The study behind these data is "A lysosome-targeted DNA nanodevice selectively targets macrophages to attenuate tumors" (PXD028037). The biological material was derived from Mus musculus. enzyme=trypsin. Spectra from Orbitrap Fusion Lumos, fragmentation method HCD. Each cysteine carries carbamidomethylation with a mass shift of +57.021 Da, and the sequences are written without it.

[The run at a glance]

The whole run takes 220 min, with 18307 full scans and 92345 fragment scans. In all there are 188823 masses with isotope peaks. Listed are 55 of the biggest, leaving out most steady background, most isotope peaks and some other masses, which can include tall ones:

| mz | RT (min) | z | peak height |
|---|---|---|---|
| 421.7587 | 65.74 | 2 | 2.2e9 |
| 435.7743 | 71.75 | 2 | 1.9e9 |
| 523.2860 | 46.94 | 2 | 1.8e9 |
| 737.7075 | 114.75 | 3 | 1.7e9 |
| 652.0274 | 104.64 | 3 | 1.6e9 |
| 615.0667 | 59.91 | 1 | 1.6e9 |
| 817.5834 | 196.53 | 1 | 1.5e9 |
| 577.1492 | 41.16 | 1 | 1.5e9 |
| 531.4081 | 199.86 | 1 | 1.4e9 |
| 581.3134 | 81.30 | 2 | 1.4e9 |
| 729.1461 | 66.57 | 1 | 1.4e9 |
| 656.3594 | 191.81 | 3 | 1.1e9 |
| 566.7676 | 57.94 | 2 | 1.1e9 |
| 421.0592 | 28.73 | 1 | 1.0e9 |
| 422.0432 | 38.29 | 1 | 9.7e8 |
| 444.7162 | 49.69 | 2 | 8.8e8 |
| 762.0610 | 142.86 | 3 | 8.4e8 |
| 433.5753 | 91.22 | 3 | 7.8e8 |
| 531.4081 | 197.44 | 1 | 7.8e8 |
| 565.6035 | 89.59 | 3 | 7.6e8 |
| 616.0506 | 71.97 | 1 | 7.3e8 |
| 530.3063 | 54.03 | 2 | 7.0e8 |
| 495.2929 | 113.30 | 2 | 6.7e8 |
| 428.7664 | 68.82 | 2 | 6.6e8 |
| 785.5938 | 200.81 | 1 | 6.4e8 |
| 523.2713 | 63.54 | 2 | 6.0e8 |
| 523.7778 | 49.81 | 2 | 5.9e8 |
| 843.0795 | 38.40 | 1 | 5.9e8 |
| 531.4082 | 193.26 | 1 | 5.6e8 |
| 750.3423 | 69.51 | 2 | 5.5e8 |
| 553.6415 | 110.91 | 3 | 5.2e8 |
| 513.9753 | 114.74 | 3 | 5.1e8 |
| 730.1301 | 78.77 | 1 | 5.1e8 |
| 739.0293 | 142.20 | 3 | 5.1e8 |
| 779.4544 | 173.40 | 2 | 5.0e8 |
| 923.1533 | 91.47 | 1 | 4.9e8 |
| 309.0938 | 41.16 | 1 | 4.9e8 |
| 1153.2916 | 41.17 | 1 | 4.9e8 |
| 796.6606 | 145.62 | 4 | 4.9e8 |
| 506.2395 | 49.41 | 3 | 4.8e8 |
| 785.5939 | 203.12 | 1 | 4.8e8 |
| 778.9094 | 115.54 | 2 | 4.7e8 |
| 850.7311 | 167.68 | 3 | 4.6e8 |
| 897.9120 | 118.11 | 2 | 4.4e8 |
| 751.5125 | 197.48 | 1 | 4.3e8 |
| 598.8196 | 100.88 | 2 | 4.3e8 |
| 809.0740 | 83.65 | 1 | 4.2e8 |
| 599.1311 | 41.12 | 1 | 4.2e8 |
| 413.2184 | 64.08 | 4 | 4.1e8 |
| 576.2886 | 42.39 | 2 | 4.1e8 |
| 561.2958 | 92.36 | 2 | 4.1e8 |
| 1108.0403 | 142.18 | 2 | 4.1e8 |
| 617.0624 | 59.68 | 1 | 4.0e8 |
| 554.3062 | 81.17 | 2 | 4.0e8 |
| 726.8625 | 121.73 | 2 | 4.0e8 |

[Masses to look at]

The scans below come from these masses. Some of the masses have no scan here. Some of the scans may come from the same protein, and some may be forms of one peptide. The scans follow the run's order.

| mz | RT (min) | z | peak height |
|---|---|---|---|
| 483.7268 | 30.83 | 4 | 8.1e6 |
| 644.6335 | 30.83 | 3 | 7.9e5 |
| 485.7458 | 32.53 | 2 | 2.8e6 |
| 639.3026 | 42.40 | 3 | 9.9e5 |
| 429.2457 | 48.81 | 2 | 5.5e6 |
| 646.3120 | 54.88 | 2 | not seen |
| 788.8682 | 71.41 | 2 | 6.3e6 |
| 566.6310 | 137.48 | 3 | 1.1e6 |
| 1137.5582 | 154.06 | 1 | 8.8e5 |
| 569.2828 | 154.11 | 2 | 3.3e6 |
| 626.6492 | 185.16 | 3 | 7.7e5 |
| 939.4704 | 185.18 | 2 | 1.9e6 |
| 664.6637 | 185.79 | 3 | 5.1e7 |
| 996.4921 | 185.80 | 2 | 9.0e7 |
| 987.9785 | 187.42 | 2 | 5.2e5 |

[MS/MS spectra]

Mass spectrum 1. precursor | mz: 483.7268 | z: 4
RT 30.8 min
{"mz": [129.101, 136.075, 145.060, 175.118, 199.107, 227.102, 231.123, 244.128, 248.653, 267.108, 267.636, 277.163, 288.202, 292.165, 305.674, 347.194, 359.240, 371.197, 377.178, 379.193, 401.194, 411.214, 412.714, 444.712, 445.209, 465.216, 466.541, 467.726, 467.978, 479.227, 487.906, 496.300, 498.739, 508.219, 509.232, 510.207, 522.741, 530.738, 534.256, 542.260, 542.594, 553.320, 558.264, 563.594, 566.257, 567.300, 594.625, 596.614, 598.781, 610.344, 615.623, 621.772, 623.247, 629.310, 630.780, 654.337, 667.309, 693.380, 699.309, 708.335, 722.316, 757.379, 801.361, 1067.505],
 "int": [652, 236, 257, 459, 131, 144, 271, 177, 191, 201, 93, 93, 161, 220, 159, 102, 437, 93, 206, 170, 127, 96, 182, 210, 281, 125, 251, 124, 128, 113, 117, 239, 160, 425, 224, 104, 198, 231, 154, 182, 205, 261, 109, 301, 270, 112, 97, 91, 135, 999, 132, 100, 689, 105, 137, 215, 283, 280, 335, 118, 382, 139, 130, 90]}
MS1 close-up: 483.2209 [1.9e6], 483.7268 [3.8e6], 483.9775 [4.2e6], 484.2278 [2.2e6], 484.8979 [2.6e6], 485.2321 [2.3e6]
Suggested sequence: SGVYKHEAGDMM[Oxidation]GGHAIR (confidence 0.90); SGVYKHEAGDM[Oxidation]MGGHAIR (confidence 0.10)
The doubt is over which residue is modified.
Protein: Cathepsin B (Ctsb, P10605)
Ion assignments (top candidate): 136.08 is imm Y, 145.06 is b2, 175.12 is y1, 244.13 is b3, 248.65 is y4++, 267.11 is int HE, 277.16 is y5++, 288.20 is y2, 292.17 is int YK, 305.67 is y6++, 347.19 is y7-CH4SO++, 359.24 is y3, 379.19 is y7++, 401.19 is b7++, 412.71 is y8-CH4SO++, 444.71 is y8++, 466.54 is y13+++, 467.73 is parent-CH4SO++++, 467.98 is parent-CH4SO++++ iso1, 479.23 is parent-H2O++++, 496.30 is y4, 498.74 is y10-CH4SO++, 509.23 is y14+++, 522.74 is b10++, 530.74 is y10++, 534.26 is y11-CH4SO++, 553.32 is y5, 558.26 is int YKHE, 563.59 is y15+++, 566.26 is y11++, 596.61 is y16+++, 598.78 is y12-CH4SO++, 610.34 is y6, 615.62 is y17+++, 621.77 is y12-H2O++, 630.78 is y12++, 654.34 is b6-H2O, 667.31 is y13-CH4SO++, 693.38 is y7-CH4SO, 699.31 is y13++, 757.38 is y7, 1067.51 is y11-CH4SO

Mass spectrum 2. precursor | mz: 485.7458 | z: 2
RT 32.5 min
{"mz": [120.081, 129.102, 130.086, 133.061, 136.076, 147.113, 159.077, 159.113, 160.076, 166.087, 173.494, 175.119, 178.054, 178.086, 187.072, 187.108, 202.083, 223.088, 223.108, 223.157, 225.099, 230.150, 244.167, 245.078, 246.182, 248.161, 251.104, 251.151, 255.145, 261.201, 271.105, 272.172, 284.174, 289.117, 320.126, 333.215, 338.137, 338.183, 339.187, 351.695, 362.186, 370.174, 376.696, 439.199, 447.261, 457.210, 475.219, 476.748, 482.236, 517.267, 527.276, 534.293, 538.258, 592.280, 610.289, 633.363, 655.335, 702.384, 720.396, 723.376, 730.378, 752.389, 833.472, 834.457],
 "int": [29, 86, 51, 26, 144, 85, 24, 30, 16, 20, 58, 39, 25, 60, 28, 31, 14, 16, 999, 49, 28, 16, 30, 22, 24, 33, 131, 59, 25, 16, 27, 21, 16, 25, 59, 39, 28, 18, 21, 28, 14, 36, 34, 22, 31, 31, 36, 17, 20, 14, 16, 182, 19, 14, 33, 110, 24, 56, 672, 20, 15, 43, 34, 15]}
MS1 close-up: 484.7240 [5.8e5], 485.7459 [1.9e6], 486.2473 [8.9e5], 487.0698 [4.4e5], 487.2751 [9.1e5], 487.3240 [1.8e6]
Suggested sequence: SYSVSNSVK (confidence 0.99)
Protein: Cathepsin B (Ctsb, P10605)
Ion assignments: 129.10 is y1-H2O, 130.09 is y1-NH3, 136.08 is imm Y, 147.11 is y1, 159.11 is int SV-CO, 187.11 is int SV, 202.08 is int SN, 223.11 is a2, 246.18 is y2, 251.10 is b2, 271.11 is int SNS-H2O, 289.12 is int SNS, 320.13 is b3-H2O, 333.22 is y3, 338.14 is b3, 351.70 is y7-H2O++, 447.26 is y4, 476.75 is parent-H2O++, 517.27 is y5-NH3, 534.29 is y5, 633.36 is y6, 702.38 is y7-H2O, 720.40 is y7

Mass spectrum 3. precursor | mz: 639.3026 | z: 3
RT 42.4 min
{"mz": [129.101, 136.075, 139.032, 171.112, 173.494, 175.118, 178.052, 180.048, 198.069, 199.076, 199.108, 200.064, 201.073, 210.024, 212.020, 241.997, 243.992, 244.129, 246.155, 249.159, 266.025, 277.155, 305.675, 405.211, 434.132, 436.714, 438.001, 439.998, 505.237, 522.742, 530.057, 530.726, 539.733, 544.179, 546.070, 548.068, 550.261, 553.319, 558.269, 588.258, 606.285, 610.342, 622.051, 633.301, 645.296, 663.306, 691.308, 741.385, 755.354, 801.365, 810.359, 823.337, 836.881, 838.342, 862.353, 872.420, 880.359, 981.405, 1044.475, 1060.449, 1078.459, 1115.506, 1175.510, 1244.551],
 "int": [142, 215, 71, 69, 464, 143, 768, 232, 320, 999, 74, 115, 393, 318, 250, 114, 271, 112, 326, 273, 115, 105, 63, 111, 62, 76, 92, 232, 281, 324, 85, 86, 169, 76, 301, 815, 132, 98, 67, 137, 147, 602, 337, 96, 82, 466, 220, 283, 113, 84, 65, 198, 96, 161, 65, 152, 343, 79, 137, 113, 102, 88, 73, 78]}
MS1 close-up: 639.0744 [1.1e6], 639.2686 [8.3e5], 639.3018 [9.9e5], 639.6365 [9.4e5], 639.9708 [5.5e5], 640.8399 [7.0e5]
Compared with scan 1, this peptide measures about 15.99 Da lighter. Recurring here: scan 1's b3, b10++, y1, y5, y6 and y6++. Shifted by that mass, divided by the ion's charge: scan 1's y7 to 741.39, y13++ to 691.31.
Suggested sequence: SGVYKHEAGDMMGGHAIR (confidence 0.99)
Protein: Cathepsin B (Ctsb, P10605)
Ion assignments: 136.08 is imm Y, 175.12 is y1, 244.13 is b3, 305.68 is y6++, 436.71 is b8++, 522.74 is b10++, 553.32 is y5, 558.27 is int YKHE, 588.26 is b11++, 610.34 is y6, 633.30 is parent-H2O+++, 691.31 is y13++, 741.39 is y7, 755.35 is y14++, 836.88 is y15++, 872.42 is b8, 1044.48 is b10, 1115.51 is y11, 1175.51 is b11, 1244.55 is y12
Further peaks fit a co-eluting peptide: LYQSCADPTGCGTGSDAR, 3+, precursor 639.27. Ions: 246.16 is y2, 277.16 is b2, 405.21 is b3, 505.24 is y5, 606.29 is y6, 663.31 is y7, 823.34 is y8, 838.34 is b7, 880.36 is y9, 981.41 is y10, 1078.46 is y11

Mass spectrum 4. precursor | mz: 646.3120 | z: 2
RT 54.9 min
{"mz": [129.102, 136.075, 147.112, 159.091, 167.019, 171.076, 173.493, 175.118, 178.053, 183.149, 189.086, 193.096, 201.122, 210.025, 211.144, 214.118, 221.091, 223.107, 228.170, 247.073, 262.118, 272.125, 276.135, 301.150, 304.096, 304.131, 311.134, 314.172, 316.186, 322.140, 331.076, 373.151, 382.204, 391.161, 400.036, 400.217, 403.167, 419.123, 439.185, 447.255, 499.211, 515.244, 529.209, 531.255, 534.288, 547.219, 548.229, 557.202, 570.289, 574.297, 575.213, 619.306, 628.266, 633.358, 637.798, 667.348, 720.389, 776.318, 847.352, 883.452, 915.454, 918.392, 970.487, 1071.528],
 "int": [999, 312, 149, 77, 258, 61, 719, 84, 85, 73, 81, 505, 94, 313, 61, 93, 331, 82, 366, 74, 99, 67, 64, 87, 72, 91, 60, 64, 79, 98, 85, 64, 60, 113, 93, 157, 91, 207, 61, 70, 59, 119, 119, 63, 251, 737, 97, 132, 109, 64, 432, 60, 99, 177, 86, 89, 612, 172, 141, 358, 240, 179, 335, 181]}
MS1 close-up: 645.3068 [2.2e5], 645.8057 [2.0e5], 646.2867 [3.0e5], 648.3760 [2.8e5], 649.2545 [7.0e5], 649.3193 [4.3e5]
Relative to scan 2, this peptide measures about 321.13 Da heavier. Shared peaks include scan 2's y1, y4, y5, y6 and y7.
Suggested sequence: GYTSYSVSNSVK (confidence 0.99)
Protein: Cathepsin B (Ctsb, P10605)
Ion assignments: 129.10 is y1-H2O, 136.08 is imm Y, 147.11 is y1, 193.10 is a2, 221.09 is b2, 228.17 is y2-H2O, 301.15 is int VSN, 304.13 is b3-H2O, 316.19 is y3-NH3, 322.14 is b3, 391.16 is b4-H2O, 439.19 is int TSYS, 447.26 is y4, 534.29 is y5, 633.36 is y6, 637.80 is parent-NH3++, 720.39 is y7, 883.45 is y8, 970.49 is y9, 1071.53 is y10

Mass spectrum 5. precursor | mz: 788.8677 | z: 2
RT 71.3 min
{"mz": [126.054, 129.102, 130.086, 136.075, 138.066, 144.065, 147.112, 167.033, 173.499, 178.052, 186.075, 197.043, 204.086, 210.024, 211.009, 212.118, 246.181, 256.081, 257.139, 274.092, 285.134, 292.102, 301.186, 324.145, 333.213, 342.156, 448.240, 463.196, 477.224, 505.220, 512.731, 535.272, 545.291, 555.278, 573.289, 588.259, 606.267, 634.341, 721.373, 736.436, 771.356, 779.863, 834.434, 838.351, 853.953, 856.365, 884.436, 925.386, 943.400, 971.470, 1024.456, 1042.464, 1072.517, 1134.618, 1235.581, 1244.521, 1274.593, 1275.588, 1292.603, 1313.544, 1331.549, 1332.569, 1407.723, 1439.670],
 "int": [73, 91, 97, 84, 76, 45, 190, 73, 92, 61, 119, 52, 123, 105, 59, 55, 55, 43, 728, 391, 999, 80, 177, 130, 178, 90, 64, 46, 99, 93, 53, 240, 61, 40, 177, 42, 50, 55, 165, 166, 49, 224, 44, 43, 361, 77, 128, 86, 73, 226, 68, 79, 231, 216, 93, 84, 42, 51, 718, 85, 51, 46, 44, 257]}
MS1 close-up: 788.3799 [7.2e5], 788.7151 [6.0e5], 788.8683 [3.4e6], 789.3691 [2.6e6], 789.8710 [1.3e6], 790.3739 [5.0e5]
Compared with scan 2, this peptide measures about 606.24 Da heavier. The peaks in common include that scan's y1, y2 and y3.
Suggested sequence: HFGYTSYSVSN[Deamidated]SVK (confidence 0.99)
Protein: Cathepsin B (Ctsb, P10605)
Ion assignments: 129.10 is y1-H2O, 130.09 is y1-NH3, 136.08 is imm Y, 147.11 is y1, 246.18 is y2, 257.14 is a2, 285.13 is b2, 324.15 is b3-H2O, 333.21 is y3, 342.16 is b3, 448.24 is y4, 463.20 is b8-H2O++, 477.22 is a4, 505.22 is b4, 512.73 is b9-H2O++, 535.27 is y5, 588.26 is b5-H2O, 606.27 is b5, 634.34 is y6, 721.37 is y7, 779.86 is parent-H2O++, 838.35 is b7-H2O, 856.37 is b7, 884.44 is y8, 925.39 is b8-H2O, 943.40 is b8, 971.47 is y9, 1024.46 is b9-H2O, 1042.46 is b9, 1072.52 is y10, 1235.58 is y11, 1244.52 is b11, 1274.59 is y12-H2O, 1275.59 is y12-H2O iso1, 1292.60 is y12, 1313.54 is b12-H2O, 1331.55 is b12, 1439.67 is y13

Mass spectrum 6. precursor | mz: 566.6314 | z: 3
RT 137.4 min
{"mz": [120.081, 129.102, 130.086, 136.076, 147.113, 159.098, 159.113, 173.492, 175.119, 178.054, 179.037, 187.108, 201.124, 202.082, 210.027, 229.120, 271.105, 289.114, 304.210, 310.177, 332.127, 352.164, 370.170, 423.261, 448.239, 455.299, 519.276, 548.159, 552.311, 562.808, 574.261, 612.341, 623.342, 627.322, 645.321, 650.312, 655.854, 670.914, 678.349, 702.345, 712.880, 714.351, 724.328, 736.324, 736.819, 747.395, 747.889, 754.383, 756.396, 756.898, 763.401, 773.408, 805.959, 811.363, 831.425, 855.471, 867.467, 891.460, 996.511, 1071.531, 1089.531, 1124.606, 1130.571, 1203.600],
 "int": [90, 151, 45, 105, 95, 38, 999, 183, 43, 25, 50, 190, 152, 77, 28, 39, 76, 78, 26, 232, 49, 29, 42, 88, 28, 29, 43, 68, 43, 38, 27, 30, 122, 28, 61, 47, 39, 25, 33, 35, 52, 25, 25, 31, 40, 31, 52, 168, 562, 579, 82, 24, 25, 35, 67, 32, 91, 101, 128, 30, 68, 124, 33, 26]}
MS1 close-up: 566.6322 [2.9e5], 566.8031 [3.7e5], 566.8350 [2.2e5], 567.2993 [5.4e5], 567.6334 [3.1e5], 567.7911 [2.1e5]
Suggested sequence: SVSNSVKEIMAEIYK (confidence 0.99)
Protein: Cathepsin B (Ctsb, P10605)
Ion assignments: 129.10 is y1-H2O, 130.09 is y1-NH3, 136.08 is imm Y, 147.11 is y1, 159.11 is a2, 187.11 is b2, 202.08 is int SN, 271.11 is int SNS-H2O, 289.11 is int SNS, 310.18 is y2, 332.13 is int MAE, 370.17 is b4-H2O, 423.26 is y3, 562.81 is y9++, 612.34 is y10++, 623.34 is y5, 655.85 is y11++, 712.88 is y12++, 747.40 is y13-H2O++, 747.89 is y13-NH3++, 754.38 is y6, 756.40 is y13++, 756.90 is y13++ iso1, 831.43 is b8, 867.47 is y7, 996.51 is y8, 1124.61 is y9

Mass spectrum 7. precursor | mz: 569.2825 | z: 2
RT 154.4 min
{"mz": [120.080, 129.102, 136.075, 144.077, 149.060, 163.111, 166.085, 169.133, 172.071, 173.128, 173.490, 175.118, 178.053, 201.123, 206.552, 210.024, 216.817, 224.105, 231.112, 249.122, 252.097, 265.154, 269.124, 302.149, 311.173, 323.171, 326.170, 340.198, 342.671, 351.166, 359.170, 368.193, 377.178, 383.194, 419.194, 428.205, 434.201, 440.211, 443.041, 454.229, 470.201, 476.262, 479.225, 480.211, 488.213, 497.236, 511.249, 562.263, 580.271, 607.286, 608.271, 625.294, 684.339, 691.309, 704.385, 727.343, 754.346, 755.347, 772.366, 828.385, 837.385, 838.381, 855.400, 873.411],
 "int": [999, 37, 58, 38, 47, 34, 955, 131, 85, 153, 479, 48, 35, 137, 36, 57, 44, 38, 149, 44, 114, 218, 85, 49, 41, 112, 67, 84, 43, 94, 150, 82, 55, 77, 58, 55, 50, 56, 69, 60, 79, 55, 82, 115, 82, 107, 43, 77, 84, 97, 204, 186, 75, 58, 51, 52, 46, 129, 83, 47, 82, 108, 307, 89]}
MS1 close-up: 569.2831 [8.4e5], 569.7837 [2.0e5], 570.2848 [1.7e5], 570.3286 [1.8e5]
Suggested sequence: NGPVEGAFTVF (confidence 0.99)
Protein: Cathepsin B (Ctsb, P10605)
Ion assignments: 120.08 is imm F, 144.08 is a2, 166.09 is y1, 172.07 is b2, 173.13 is int TV-CO, 201.12 is int TV, 231.11 is int FT-H2O, 249.12 is int FT, 252.10 is b3-NH3, 265.15 is y2, 269.12 is b3, 326.17 is int PVE, 340.20 is a4, 351.17 is b4-NH3, 368.19 is b4, 383.19 is int GPVE, 454.23 is int PVEGA, 479.23 is b5-H2O, 480.21 is b5-NH3, 497.24 is b5, 607.29 is b7-H2O, 608.27 is b7-NH3, 625.29 is b7, 754.35 is b8-H2O, 755.35 is b8-NH3, 772.37 is b8, 855.40 is b9-H2O, 873.41 is b9

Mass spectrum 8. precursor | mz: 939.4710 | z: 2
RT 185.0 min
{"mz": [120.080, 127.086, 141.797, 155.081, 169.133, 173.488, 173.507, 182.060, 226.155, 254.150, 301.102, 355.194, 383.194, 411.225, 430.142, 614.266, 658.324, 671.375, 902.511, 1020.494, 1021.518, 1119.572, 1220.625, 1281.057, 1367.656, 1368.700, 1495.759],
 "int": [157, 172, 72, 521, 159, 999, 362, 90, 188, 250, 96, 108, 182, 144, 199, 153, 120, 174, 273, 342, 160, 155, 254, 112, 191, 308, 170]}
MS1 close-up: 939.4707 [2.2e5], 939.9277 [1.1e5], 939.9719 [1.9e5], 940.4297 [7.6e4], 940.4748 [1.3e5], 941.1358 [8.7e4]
Suggested sequence: GPVEGAFTVFSDFLTYK (confidence 0.99)
Protein: Cathepsin B (Ctsb, P10605)
Ion assignments: 120.08 is imm F, 127.09 is a2, 155.08 is b2, 226.16 is a3, 254.15 is b3, 383.19 is b4, 411.23 is y3, 658.32 is b7, 671.38 is y5, 1020.49 is y8, 1119.57 is y9, 1220.63 is y10, 1495.76 is y13

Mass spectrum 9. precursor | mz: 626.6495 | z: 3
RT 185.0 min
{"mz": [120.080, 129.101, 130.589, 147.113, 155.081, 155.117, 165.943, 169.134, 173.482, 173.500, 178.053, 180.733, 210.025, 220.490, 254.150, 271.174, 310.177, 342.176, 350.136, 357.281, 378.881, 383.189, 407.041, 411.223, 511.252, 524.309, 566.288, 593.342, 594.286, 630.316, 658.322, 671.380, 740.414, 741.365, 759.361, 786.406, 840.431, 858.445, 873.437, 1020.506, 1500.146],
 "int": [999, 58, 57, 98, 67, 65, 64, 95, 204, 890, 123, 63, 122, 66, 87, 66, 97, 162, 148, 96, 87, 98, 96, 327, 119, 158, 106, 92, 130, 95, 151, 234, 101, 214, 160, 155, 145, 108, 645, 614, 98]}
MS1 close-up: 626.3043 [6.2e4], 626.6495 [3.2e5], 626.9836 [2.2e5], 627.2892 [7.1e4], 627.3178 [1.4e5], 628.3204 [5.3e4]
Same neutral mass as scan 8, at another charge and at about the same time. Shared peaks include that scan's b2, b3, b4, b7, y3, y5 and y8.
Suggested sequence: GPVEGAFTVFSDFLTYK (confidence 0.99)
Protein: Cathepsin B (Ctsb, P10605)
Ion assignments: 120.08 is imm F, 129.10 is y1-H2O, 147.11 is y1, 155.08 is b2, 254.15 is b3, 310.18 is y2, 350.14 is int FSD, 383.19 is b4, 411.22 is y3, 511.25 is b6, 524.31 is y4, 658.32 is b7, 671.38 is y5, 741.37 is b8-H2O, 759.36 is b8, 786.41 is y6, 840.43 is b9-H2O, 858.45 is b9, 873.44 is y7, 1020.51 is y8

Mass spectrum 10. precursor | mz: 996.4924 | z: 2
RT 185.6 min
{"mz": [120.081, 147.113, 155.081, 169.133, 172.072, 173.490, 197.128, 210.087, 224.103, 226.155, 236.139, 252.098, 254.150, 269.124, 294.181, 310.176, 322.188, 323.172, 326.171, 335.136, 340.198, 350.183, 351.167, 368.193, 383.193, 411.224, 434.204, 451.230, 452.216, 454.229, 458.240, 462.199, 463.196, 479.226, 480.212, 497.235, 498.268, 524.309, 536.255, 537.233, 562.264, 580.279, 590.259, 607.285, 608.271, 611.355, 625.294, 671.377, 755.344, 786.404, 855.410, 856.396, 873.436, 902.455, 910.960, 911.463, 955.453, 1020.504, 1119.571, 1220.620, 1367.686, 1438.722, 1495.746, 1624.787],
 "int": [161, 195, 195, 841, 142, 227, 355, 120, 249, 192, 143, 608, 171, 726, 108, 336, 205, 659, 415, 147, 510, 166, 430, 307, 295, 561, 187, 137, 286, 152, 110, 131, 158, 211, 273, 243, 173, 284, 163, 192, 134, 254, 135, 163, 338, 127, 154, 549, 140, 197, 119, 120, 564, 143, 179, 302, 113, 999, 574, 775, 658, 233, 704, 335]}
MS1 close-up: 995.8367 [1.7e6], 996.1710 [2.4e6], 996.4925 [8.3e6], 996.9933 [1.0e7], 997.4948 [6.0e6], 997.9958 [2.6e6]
Compared with scan 8, the neutral mass is about 114.04 Da heavier. The peaks in common include scan 8's y3, y5, y8, y9, y10 and y13. Moved by the same mass: scan 8's b2 to 269.12 (b3 here), b3 to 368.19 (b4 here), b4 to 497.24 (b5 here).
Suggested sequence: NGPVEGAFTVFSDFLTYK (confidence 0.99)
Protein: Cathepsin B (Ctsb, P10605)
Ion assignments: 120.08 is imm F, 147.11 is y1, 155.08 is int GP, 169.13 is int PV-CO, 172.07 is b2, 197.13 is int PV, 252.10 is b3-NH3, 254.15 is int GPV, 269.12 is b3, 310.18 is y2, 326.17 is int PVE, 340.20 is a4, 350.18 is b4-H2O, 351.17 is b4-NH3, 368.19 is b4, 383.19 is int GPVE, 411.22 is y3, 454.23 is int PVEGA, 479.23 is b5-H2O, 480.21 is b5-NH3, 497.24 is b5, 524.31 is y4, 537.23 is b6-NH3, 607.29 is b7-H2O, 608.27 is b7-NH3, 625.29 is b7, 671.38 is y5, 786.40 is y6, 873.44 is y7, 910.96 is y16++, 911.46 is y16++ iso1, 955.45 is b10-NH3, 1020.50 is y8, 1119.57 is y9, 1220.62 is y10, 1367.69 is y11, 1438.72 is y12, 1495.75 is y13, 1624.79 is y14

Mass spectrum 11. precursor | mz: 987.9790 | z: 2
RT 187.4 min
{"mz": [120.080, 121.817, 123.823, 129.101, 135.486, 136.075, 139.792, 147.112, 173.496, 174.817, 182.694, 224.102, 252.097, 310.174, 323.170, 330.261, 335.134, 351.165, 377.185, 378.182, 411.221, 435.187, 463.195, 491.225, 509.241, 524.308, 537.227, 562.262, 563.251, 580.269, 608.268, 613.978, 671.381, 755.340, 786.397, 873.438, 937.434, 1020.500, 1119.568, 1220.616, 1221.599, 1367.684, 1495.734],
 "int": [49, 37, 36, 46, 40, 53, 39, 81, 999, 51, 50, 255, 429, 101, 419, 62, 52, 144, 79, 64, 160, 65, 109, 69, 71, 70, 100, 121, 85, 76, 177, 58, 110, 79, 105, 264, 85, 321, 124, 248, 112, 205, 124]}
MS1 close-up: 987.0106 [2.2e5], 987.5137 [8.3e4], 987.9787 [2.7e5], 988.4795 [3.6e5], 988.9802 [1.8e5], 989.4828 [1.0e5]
Relative to scan 10, the neutral mass is about 17.03 Da lighter. Recurring here: scan 10's y5, y6, y7, y8, y9, y10, y11 and y13. Moved by the same mass: scan 10's b3 to 252.10, b4 to 351.17, b7 to 608.27.
Suggested sequence: N[Ammonia-loss]GPVEGAFTVFSDFLTYK (confidence 0.70); other (confidence 0.30)
Protein: Cathepsin B (Ctsb, P10605), if the peptide is right
Ion assignments: 120.08 is imm F, 129.10 is y1-H2O, 136.08 is imm Y, 147.11 is y1, 224.10 is a3, 252.10 is b3, 310.17 is y2, 323.17 is a4, 351.17 is b4, 411.22 is y3, 524.31 is y4, 537.23 is b6, 580.27 is a7, 608.27 is b7, 671.38 is y5, 755.34 is b8, 786.40 is y6, 873.44 is y7, 937.43 is b10-H2O, 1020.50 is y8, 1119.57 is y9, 1220.62 is y10, 1367.68 is y11, 1495.73 is y13

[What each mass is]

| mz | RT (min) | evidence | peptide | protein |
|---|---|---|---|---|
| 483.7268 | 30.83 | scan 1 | SGVYKHEAGDMM[Oxidation]GGHAIR (site uncertain) | Ctsb |
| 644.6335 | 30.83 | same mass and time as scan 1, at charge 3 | SGVYKHEAGDMM[Oxidation]GGHAIR (site uncertain) | Ctsb |
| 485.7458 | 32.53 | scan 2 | SYSVSNSVK | Ctsb |
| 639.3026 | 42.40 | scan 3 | SGVYKHEAGDMMGGHAIR | Ctsb |
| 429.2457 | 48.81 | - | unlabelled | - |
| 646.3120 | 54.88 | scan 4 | GYTSYSVSNSVK | Ctsb |
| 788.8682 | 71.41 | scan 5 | HFGYTSYSVSN[Deamidated]SVK | Ctsb |
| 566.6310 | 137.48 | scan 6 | SVSNSVKEIMAEIYK | Ctsb |
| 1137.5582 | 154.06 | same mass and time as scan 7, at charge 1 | NGPVEGAFTVF | Ctsb |
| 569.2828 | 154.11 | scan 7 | NGPVEGAFTVF | Ctsb |
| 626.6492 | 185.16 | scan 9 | GPVEGAFTVFSDFLTYK | Ctsb |
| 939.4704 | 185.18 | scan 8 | GPVEGAFTVFSDFLTYK | Ctsb |
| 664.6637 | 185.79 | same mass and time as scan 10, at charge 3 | NGPVEGAFTVFSDFLTYK | Ctsb |
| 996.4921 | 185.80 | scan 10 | NGPVEGAFTVFSDFLTYK | Ctsb |
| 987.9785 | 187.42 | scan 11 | N[Ammonia-loss]GPVEGAFTVFSDFLTYK (uncertain) | Ctsb, if the peptide is right |

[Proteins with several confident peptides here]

- Scans 1, 2, 3, 4, 5, 6, 7, 8, 9 and 10: 8 peptides of Cathepsin B (Ctsb, P10605). These scans cover residues 224-281 of its 339 residues. Scan 11 may belong here too.